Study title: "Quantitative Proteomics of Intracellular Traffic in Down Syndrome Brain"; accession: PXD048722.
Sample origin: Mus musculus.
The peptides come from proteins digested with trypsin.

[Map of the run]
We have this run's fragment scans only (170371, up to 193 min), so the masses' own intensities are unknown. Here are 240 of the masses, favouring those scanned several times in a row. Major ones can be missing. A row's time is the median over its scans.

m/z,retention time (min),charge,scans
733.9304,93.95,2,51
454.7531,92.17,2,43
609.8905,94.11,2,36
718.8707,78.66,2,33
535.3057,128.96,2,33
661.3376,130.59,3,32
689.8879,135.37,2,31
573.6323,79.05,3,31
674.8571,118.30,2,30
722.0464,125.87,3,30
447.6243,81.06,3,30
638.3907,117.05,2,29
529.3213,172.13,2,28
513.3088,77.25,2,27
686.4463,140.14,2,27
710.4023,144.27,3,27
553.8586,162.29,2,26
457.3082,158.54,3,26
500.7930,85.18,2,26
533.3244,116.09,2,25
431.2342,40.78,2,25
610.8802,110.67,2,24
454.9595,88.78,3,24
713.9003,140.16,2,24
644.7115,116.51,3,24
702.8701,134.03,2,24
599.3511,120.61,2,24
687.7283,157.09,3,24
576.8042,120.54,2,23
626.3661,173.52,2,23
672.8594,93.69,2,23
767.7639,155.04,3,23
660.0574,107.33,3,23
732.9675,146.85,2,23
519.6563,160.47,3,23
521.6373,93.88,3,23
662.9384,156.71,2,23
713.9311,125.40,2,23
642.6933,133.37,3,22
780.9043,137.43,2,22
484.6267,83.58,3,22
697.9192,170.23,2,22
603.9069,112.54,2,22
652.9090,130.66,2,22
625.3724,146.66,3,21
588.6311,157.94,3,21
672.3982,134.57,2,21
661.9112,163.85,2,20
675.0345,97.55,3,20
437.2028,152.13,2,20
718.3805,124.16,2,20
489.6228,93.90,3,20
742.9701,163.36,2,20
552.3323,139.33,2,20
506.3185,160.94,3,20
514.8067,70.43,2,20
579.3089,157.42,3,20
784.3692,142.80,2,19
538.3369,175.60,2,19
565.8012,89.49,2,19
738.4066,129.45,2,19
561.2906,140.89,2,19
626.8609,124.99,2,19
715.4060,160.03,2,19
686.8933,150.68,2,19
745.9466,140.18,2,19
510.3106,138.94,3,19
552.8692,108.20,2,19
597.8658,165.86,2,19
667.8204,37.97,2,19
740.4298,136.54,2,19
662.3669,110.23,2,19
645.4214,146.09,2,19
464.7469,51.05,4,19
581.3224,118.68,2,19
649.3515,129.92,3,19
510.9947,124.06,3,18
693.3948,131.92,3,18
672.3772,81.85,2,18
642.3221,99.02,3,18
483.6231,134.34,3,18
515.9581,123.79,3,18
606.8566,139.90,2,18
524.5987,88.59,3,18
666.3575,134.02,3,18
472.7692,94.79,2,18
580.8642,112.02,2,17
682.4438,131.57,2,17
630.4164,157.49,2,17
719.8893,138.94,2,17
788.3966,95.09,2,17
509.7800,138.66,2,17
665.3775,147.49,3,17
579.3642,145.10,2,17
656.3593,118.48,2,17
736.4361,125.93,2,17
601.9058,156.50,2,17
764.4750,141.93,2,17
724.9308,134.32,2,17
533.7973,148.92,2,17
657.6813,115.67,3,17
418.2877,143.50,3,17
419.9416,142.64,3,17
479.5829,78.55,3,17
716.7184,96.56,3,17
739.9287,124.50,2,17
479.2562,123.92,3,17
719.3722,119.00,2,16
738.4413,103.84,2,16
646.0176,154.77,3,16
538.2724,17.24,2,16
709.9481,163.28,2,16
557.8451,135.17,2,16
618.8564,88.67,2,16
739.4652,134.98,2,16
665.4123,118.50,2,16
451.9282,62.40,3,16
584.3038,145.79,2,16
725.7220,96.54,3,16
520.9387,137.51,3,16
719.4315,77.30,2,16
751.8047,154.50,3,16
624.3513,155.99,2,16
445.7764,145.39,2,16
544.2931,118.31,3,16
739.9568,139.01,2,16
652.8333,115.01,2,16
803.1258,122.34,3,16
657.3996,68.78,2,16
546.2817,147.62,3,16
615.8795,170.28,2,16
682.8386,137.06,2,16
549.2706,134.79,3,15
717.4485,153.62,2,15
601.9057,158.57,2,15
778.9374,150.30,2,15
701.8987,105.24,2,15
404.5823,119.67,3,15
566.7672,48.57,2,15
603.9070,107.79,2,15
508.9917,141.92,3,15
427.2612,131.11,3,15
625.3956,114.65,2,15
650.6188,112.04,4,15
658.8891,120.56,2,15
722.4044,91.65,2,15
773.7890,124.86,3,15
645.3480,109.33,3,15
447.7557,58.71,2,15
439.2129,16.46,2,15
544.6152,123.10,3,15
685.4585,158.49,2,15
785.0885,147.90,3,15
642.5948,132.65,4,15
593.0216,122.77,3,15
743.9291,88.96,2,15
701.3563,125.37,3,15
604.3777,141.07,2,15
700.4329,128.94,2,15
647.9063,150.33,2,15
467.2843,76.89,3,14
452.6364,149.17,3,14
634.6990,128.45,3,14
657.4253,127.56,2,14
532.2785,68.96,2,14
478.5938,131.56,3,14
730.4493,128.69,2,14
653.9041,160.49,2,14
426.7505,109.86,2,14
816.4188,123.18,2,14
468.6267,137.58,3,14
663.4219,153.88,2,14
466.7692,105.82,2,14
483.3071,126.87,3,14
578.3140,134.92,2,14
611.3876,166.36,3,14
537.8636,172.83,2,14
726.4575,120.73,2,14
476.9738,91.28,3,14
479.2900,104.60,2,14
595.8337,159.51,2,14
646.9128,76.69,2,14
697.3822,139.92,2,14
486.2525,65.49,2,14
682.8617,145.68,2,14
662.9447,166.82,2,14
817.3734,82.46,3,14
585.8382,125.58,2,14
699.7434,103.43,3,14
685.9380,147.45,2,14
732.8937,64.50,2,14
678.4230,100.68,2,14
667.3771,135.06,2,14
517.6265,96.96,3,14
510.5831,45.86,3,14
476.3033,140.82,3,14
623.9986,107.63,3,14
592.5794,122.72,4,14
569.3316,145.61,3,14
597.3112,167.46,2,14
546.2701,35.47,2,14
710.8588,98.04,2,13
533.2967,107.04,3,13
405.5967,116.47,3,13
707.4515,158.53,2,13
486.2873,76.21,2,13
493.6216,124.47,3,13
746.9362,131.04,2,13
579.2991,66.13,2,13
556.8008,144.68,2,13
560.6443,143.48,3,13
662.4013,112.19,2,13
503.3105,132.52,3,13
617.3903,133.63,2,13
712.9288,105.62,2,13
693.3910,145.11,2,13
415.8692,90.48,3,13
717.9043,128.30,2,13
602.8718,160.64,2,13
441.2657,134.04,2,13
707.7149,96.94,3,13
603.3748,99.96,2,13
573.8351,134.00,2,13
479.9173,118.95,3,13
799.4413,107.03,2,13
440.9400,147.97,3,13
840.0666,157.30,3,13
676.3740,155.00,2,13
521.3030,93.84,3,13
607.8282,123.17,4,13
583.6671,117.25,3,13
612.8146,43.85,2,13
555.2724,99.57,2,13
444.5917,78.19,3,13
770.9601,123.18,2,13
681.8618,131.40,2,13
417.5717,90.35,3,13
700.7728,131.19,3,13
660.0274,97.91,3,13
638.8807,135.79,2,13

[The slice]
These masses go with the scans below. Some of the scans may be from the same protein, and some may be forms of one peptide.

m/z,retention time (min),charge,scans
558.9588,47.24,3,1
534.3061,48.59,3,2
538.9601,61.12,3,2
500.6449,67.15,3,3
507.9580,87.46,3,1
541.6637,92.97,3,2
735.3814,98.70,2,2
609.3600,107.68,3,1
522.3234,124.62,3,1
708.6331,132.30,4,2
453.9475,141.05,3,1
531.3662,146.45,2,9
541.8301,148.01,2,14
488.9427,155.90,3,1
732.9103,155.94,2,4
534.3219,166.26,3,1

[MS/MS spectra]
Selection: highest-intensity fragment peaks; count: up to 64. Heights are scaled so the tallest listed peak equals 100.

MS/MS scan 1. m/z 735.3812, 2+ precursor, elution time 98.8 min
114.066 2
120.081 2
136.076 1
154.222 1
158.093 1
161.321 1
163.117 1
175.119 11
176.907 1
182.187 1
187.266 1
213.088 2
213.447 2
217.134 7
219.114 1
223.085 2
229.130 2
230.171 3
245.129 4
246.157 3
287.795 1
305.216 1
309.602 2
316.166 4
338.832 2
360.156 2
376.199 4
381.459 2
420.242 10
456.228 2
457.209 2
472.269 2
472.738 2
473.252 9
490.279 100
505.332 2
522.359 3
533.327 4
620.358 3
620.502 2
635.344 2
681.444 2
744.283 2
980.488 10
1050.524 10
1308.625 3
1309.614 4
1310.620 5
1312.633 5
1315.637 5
Best candidate: (+304.21)-DISGTSDPFAR
Est. probability: 0.99
Ions assigned:
490.279,y4
175.119,y1
980.488,b7
1050.524,y10
420.242,b1
473.252,y4-NH3
217.134,int(PF-CO)
245.129,int(PF)
376.199,y3-NH3
316.166,int(PFA)
533.327,b2
620.358,b3
246.157,y2
229.130,y2-NH3
213.088,int(DP)
472.269,y4-H2O
360.156,int(DPF)
505.332,a2
120.081,imm F
305.216,intact tag
219.114,int(FA)
158.093,y1-NH3

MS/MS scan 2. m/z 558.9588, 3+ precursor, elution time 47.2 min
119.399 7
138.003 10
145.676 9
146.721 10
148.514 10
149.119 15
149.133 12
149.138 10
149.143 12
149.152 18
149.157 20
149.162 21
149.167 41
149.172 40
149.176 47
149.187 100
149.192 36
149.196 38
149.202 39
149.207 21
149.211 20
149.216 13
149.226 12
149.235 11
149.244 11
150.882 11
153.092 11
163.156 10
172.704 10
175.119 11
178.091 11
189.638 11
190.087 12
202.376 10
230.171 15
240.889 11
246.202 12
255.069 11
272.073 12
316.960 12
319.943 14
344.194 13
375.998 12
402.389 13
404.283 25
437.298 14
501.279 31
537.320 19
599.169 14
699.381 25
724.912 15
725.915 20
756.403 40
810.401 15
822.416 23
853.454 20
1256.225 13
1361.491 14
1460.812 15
Best candidate: (+304.21)-VSSEDPGPTPQTR
Est. probability: 0.99
Ions assigned:
756.403,y7
501.279,y4
699.381,y6
404.283,b1
822.416,b5
853.454,y8
175.119,y1

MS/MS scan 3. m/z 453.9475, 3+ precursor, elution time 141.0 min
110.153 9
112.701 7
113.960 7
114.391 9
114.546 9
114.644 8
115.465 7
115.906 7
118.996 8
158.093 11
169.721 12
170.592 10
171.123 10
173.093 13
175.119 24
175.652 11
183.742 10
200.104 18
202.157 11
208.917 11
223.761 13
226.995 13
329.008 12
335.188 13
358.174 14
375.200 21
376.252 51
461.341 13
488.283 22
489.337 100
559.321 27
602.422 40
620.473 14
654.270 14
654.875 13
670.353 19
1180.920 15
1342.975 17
Best candidate: (+304.21)-ALLAQAIAER
Est. probability: 0.99
Ions assigned:
489.337,b2
376.252,b1
602.422,b3
559.321,y5
175.119,y1
488.283,y4
375.200,y3
670.353,y6-NH3
200.104,int(AQ)
358.174,y3-NH3
461.341,a2
335.188,y6-H2O++
158.093,y1-NH3

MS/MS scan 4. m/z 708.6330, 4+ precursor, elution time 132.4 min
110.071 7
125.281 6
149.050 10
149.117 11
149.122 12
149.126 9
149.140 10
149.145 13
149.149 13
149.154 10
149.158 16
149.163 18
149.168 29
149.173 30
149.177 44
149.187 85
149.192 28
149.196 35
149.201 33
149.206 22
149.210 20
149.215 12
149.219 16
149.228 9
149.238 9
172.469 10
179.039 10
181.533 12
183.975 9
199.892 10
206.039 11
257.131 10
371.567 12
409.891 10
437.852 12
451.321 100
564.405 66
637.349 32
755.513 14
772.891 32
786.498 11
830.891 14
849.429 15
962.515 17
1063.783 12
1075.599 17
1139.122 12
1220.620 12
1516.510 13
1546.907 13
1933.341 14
Best candidate: (+304.21)-GSTSPDLLM(+15.99)HQGPPDTAEIIK(+304.21)
Est. probability: 0.90
Ions assigned:
451.321,y1
564.405,y2
637.349,b4
772.891,b12++
1075.599,b8
962.515,b7
849.429,b6
110.071,imm H

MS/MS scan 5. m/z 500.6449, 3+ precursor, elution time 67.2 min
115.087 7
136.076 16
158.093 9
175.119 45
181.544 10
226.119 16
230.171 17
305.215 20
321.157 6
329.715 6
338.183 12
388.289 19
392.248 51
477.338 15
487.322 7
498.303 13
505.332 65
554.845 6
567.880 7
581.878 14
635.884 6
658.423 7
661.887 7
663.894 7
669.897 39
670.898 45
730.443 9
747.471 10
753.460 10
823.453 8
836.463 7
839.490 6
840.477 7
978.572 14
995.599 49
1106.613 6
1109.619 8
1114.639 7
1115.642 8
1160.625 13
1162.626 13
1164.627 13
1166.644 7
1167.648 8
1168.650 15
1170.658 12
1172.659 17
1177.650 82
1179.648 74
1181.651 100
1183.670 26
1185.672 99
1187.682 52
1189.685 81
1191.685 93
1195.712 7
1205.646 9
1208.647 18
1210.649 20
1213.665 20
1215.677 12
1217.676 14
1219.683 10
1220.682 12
Best candidate: (+304.21)-SLPQK(+304.21)YR
Est. probability: 0.95
Ions assigned:
505.332,b2
392.248,b1
995.599,y5
175.119,y1
305.215,intact tag
136.076,imm Y
477.338,a2
581.878,b5++
978.572,y5-NH3
498.303,y5++
338.183,y2
753.460,y3-NH3
730.443,b4
158.093,y1-NH3
658.423,int(PQK(+304.21))
487.322,b2-H2O
321.157,y2-NH3
554.845,y6++

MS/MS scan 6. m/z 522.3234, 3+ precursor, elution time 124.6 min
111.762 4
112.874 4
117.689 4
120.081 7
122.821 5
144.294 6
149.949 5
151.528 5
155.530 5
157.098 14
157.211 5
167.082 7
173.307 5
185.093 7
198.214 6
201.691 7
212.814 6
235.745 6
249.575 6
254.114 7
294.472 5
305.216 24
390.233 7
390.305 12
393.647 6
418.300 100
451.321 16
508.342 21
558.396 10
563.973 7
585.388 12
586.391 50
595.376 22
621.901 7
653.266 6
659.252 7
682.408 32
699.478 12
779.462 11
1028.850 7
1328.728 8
Best candidate: (+304.21)-IPALSPSSGK(+304.21)
Est. probability: 0.99
Ions assigned:
418.300,b1
586.391,b3
682.408,y4
305.216,intact tag
595.376,y3
508.342,y2
451.321,y1
157.098,int(SP-CO)
699.478,b4
390.305,a1
779.462,y5
558.396,a3
390.233,y5++
167.082,int(SP-H2O)
185.093,int(SP)

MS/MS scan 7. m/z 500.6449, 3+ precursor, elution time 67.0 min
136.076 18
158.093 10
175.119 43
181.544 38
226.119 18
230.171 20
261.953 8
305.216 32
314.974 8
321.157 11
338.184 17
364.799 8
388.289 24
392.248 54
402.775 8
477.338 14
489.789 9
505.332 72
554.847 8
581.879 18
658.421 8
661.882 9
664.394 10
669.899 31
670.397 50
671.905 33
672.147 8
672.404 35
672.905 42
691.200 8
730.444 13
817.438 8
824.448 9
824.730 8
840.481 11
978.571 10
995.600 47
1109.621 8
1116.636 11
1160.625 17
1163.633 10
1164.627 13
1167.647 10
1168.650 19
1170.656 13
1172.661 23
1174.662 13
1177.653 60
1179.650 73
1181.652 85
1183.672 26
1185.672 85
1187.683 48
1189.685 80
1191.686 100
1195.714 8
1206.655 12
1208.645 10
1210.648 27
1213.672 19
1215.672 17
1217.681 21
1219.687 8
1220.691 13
The same precursor as scan 5 and at about the same time. Recurring here: that scan's b1, b2, b4, b5++, y1, y2, y5 and y6++.
Best candidate: (+304.21)-SLPQK(+304.21)YR
Est. probability: 0.95
Ions assigned:
505.332,b2
392.248,b1
995.600,y5
175.119,y1
305.216,intact tag
136.076,imm Y
581.879,b5++
338.184,y2
477.338,a2
730.444,b4
321.157,y2-NH3
158.093,y1-NH3
978.571,y5-NH3
489.789,y5-NH3++
554.847,y6++
658.421,int(PQK(+304.21))

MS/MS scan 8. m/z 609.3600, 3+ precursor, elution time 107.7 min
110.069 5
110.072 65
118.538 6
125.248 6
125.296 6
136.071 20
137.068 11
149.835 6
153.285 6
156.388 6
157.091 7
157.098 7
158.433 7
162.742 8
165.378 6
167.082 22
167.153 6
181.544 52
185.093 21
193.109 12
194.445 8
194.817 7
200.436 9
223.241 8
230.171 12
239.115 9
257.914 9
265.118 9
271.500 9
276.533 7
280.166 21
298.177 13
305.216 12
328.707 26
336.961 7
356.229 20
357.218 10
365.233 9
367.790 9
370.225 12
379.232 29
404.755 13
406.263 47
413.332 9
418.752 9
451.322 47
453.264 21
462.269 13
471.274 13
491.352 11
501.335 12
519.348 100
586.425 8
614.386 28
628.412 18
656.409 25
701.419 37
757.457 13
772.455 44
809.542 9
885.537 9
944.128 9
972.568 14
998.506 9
Best candidate: (+304.21)-TIHTPSLASYK(+304.21)
Est. probability: 0.99
Ions assigned:
519.348,b2
110.072,imm H
406.263,b1
451.322,y1
772.455,y4
701.419,y3
379.232,b4++
614.386,y2
328.707,b3++
656.409,b3
167.082,int(PS-H2O)
185.093,int(PS)
280.166,int(PSL-H2O)
628.412,a3
972.568,y6
462.269,b6-H2O++
757.457,b4
471.274,b6++
298.177,int(PSL)
501.335,b2-H2O
370.225,b4-H2O++
305.216,intact tag
491.352,a2
418.752,b5-H2O++
239.115,int(HT)
885.537,y5
157.098,int(PS-CO)

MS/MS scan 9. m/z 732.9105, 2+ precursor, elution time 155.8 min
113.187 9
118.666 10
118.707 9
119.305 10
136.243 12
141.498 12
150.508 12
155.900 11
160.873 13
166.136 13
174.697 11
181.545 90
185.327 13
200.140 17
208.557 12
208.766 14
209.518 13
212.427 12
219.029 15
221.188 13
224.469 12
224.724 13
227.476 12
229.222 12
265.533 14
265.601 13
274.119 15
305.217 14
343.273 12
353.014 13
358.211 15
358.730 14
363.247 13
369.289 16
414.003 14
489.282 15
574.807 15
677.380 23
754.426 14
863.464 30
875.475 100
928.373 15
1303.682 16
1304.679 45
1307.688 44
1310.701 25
Best candidate: (+304.21)-GIDSWINLSR
Est. probability: 0.90
Ions assigned:
875.475,y7
863.464,b5
677.380,b4
358.211,y3-NH3
489.282,y4
305.217,intact tag

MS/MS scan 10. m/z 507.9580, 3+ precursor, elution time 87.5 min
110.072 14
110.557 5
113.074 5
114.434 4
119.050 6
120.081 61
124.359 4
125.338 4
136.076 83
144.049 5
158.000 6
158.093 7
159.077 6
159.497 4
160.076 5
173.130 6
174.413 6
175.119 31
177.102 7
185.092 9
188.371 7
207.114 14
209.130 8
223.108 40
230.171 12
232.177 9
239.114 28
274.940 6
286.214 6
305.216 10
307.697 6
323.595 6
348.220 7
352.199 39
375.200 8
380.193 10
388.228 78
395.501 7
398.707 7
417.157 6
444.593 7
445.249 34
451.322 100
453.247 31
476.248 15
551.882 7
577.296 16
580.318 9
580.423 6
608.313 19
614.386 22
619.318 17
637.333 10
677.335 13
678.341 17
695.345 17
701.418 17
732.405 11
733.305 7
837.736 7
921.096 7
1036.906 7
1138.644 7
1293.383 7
Compared with scan 8, the neutral mass is about 304.21 Da lighter. Shared peaks include scan 8's y1, y2 and y3. Moved by the same mass: scan 8's b3 to 352.199, b4 to 453.247.
Best candidate: TIHTPSLASYK(+304.21)
Est. probability: 0.99
Ions assigned:
451.322,y1
136.076,imm Y
352.199,b3
453.247,b4
614.386,y2
701.418,y3
619.318,b6-H2O
110.072,imm H
732.405,b7-H2O
305.216,intact tag
637.333,b6
307.697,y2++

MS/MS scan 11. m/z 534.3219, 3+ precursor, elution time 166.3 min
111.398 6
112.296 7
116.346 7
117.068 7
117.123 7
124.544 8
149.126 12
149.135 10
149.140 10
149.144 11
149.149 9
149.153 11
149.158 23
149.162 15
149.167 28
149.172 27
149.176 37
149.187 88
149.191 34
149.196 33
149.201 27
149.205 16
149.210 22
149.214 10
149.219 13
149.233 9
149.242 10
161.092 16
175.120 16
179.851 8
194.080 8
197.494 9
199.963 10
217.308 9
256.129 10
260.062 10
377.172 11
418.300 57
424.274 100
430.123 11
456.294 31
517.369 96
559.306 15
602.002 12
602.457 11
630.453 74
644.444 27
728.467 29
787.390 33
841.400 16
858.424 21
Best candidate: (+304.21)-LVILANNCPALR
Est. probability: 0.99
Ions assigned:
517.369,b2
630.453,b3
418.300,b1
787.390,y7
456.294,y4
858.424,y8
175.120,y1
841.400,y8-NH3
559.306,y5
602.457,a3

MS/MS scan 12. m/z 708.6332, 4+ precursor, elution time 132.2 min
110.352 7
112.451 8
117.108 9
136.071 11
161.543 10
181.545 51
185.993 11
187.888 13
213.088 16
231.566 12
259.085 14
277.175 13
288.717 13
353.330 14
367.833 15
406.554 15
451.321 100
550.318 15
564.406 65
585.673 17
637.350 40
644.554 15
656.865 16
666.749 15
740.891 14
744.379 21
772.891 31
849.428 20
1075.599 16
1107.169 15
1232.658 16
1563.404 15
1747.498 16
The same precursor as scan 4 and at about the same time. Shared peaks include scan 4's b4, b6, b8, b12++, y1 and y2.
Best candidate: (+304.21)-GSTSPDLLM(+15.99)HQGPPDTAEIIK(+304.21)
Est. probability: 0.90
Ions assigned:
451.321,y1
564.406,y2
637.350,b4
772.891,b12++
744.379,b11++
849.428,b6
213.088,int(PD)
1075.599,b8
550.318,b3

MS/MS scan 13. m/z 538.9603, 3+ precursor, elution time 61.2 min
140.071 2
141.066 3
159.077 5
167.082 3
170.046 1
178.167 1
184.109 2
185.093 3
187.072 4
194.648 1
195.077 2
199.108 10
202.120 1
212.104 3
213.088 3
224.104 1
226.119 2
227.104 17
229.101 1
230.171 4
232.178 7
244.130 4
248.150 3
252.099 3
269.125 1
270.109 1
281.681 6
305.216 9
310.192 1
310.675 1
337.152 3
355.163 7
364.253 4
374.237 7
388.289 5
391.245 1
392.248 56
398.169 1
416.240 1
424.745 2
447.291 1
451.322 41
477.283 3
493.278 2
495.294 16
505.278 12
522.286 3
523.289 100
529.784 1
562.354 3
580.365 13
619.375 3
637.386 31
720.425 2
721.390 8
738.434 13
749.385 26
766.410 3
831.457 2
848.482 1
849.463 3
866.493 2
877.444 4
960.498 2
Best candidate: (+304.21)-SMPEQTGEK(+304.21)
Est. probability: 0.99
Ions assigned:
523.289,b2
392.248,b1
451.322,y1
637.386,y3
749.385,b4
227.104,int(PE)
495.294,a2
738.434,y4
580.365,y2
505.278,b2-H2O
199.108,int(PE-CO)
305.216,intact tag
721.390,a4
355.163,int(PEQ)
281.681,y2-H2O++
159.077,int(TG)
364.253,a1
877.444,b5
187.072,int(GE)
562.354,y2-H2O
141.066,int(TG-H2O)
619.375,y3-H2O
849.463,y5-NH3
337.152,int(PEQ-H2O)
866.493,y5
720.425,y4-H2O
424.745,y5-H2O++
848.482,y5-H2O
310.192,y3-H2O++
229.101,int(MP)

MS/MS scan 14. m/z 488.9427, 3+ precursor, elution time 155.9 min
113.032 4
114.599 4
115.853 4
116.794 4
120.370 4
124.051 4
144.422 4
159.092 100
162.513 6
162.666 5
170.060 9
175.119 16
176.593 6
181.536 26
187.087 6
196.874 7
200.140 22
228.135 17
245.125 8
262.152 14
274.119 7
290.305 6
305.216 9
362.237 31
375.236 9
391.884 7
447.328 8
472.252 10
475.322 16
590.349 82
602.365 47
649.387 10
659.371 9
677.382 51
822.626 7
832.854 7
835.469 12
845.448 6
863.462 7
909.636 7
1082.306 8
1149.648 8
Best candidate: (+304.21)-GIDSWINLSR
Est. probability: 0.99
Ions assigned:
159.092,imm W
590.349,b3
677.382,b4
602.365,y5
362.237,b1
200.140,int(IN-CO)
228.135,int(IN)
175.119,y1
475.322,b2
262.152,y2
835.469,a5
472.252,y4-NH3
649.387,a4
375.236,y3
305.216,intact tag
659.371,b4-H2O
245.125,y2-NH3
447.328,a2
863.462,b5
274.119,int(SW)
845.448,b5-H2O

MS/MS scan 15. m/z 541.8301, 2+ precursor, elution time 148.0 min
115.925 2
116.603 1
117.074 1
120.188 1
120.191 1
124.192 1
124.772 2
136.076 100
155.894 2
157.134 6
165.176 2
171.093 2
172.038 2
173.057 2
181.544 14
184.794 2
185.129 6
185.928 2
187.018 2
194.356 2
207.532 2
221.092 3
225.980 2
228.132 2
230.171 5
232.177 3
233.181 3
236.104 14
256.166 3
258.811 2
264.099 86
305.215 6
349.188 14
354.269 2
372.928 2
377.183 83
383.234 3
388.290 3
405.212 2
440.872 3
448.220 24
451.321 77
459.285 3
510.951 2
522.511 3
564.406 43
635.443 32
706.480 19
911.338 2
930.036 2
Best candidate: no reliable match

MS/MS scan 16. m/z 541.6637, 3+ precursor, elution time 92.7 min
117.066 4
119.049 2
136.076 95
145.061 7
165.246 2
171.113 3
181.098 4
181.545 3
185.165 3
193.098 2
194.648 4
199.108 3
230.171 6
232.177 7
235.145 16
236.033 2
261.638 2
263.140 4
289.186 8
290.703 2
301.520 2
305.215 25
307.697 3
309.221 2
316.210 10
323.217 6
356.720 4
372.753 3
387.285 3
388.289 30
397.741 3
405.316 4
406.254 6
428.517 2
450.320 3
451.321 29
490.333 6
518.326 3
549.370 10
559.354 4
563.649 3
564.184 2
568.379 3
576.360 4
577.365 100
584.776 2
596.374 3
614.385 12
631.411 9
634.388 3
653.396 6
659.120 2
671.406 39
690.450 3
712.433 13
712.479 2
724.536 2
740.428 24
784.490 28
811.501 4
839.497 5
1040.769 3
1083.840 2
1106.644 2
Best candidate: SGK(+304.21)YVLGYK(+304.21)
Est. probability: 0.99
Ions assigned:
577.365,b3
136.076,imm Y
671.406,y3
451.321,y1
784.490,y4
305.215,intact tag
740.428,b4
235.145,int(YV-CO)
712.433,a4
614.385,y2
549.370,a3
289.186,b3++
145.061,b2
490.333,int(GK(+304.21))
653.396,y3-H2O
839.497,b5
811.501,a5
559.354,b3-H2O
263.140,int(YV)
117.066,a2
596.374,y2-H2O
171.113,int(LG)
307.697,y2++

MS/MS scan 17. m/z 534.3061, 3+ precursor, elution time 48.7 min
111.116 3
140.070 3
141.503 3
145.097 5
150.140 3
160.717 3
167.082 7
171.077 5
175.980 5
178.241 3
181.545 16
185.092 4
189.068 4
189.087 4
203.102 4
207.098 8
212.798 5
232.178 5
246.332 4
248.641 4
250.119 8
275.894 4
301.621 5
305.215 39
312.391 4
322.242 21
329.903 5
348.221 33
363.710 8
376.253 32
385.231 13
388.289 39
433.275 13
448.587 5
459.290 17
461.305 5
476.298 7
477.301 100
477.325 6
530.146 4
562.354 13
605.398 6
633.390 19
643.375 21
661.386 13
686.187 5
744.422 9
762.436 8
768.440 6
Best candidate: (+304.21)-ATPSTAK(+304.21)ETS
Est. probability: 0.99
Ions assigned:
477.301,b2
305.215,intact tag
376.253,b1
643.375,b4-H2O
633.390,b7++
459.290,b2-H2O
661.386,b4
562.354,int(K(+304.21)E)
744.422,b5-H2O
207.098,y2
762.436,b5
167.082,int(PS-H2O)
768.440,y4
605.398,int(TAK(+304.21))
189.087,y2-H2O
185.092,int(PS)

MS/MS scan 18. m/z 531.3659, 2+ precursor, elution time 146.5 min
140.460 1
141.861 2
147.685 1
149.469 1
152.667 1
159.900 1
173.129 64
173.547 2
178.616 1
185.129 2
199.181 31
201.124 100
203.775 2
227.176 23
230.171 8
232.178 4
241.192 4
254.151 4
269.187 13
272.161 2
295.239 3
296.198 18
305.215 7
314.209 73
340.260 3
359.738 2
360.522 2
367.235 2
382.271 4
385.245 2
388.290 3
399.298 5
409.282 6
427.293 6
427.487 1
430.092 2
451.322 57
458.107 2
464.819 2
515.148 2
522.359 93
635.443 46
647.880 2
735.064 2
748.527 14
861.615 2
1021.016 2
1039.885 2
Best candidate: SLLLLAK(+304.21)
Est. probability: 0.90
Next best: SLLLIAK(+304.21) (confidence 0.05)
Leucine and isoleucine cannot be told apart here.
Ions assigned (first sequence):
201.124,b2
522.359,y2
314.209,b3
173.129,a2
451.322,y1
635.443,y3
199.181,int(LL-CO)
227.176,int(LL)
296.198,b3-H2O
748.527,y4
305.215,intact tag
409.282,b4-H2O
427.293,b4
399.298,a4
340.260,int(LLL)
861.615,y5
185.129,int(LA)

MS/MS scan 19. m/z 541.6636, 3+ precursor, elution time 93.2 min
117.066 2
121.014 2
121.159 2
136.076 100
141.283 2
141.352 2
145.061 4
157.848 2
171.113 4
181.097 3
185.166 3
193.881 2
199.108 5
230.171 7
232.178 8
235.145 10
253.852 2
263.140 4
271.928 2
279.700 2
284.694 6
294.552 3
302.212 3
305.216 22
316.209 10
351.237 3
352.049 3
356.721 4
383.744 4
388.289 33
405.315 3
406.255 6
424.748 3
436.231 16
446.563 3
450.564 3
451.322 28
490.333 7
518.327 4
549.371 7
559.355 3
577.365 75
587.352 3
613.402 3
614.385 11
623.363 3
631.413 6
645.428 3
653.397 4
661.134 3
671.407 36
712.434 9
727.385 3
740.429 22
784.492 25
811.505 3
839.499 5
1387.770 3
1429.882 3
Same precursor as scan 16 and at about the same time. The peaks in common include that scan's b2, b3, b4, b5, y1, y2, y3 and y4.
Best candidate: SGK(+304.21)YVLGYK(+304.21)
Est. probability: 0.99
Ions assigned:
136.076,imm Y
577.365,b3
671.407,y3
451.322,y1
784.492,y4
305.216,intact tag
740.429,b4
614.385,y2
235.145,int(YV-CO)
712.434,a4
490.333,int(GK(+304.21))
549.371,a3
839.499,b5
263.140,int(YV)
145.061,b2
171.113,int(LG)
653.397,y3-H2O
811.505,a5
559.355,b3-H2O
117.066,a2

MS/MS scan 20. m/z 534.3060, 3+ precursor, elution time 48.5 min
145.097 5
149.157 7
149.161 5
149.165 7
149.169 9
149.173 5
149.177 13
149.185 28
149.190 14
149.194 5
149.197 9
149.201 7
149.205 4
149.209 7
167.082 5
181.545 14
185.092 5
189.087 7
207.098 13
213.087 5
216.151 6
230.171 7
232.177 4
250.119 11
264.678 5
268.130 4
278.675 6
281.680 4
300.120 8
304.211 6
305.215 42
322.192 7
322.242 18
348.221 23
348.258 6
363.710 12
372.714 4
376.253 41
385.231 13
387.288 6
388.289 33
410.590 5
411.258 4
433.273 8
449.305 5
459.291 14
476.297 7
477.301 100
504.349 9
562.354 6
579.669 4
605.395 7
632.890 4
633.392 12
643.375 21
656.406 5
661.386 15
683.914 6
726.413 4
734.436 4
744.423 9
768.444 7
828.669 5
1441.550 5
The same precursor as scan 17 and at about the same time. Recurring here: scan 17's b1, b2, b4, b7++, y2 and y4.
Best candidate: (+304.21)-ATPSTAK(+304.21)ETS
Est. probability: 0.99
Ions assigned:
477.301,b2
305.215,intact tag
376.253,b1
643.375,b4-H2O
661.386,b4
459.291,b2-H2O
207.098,y2
633.392,b7++
744.423,b5-H2O
768.444,y4
605.395,int(TAK(+304.21))
189.087,y2-H2O
348.258,a1
449.305,a2
734.436,int(TAK(+304.21)E)

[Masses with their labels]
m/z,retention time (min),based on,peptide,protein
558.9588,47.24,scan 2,(+304.21)-VSSEDPGPTPQTR,Skt
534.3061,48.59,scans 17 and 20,(+304.21)-ATPSTAK(+304.21)ETS,Skt
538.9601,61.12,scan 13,(+304.21)-SMPEQTGEK(+304.21),Rpl30
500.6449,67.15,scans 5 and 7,(+304.21)-SLPQK(+304.21)YR,Kgd4
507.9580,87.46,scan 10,TIHTPSLASYK(+304.21),Skt
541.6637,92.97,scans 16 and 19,SGK(+304.21)YVLGYK(+304.21),Rpl30
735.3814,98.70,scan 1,(+304.21)-DISGTSDPFAR,Rasal1
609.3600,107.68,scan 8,(+304.21)-TIHTPSLASYK(+304.21),Skt
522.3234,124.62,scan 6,(+304.21)-IPALSPSSGK(+304.21),Skt
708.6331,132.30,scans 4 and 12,(+304.21)-GSTSPDLLM(+15.99)HQGPPDTAEIIK(+304.21),Kgd4
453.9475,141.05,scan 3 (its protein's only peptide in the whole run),(+304.21)-ALLAQAIAER,Gorab (rests on one peptide)
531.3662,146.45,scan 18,SLLLLAK(+304.21),Rasal1
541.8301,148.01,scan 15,unknown,-
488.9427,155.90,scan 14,(+304.21)-GIDSWINLSR,Rasal1
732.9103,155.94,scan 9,(+304.21)-GIDSWINLSR,Rasal1
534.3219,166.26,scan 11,(+304.21)-LVILANNCPALR,Rpl30

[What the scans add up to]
- Scans 1, 9, 14 and 18: 3 peptides of RasGAP-activating-like protein 1 (Rasal1, Q9Z268). These scans cover residues 100-109, 149-159 and 497-503 of its 799 residues.
- Scans 2, 6, 8, 10, 17 and 20: 4 peptides of Sickle tail protein (Skt, A2AQ25). These scans cover residues 1085-1097, 1804-1813, 1918-1928 and 1937-1946 of its 1946 residues.
- Scans 4, 5, 7 and 12: 2 peptides of Alpha-ketoglutarate dehydrogenase component 4 (Kgd4, Q9CQX8). These scans cover residues 57-84 of its 102 residues.
- Scans 11, 13, 16 and 19: 3 peptides of Large ribosomal subunit protein eL30 (Rpl30, P62889). These scans cover residues 24-32, 45-56 and 107-115 of its 115 residues.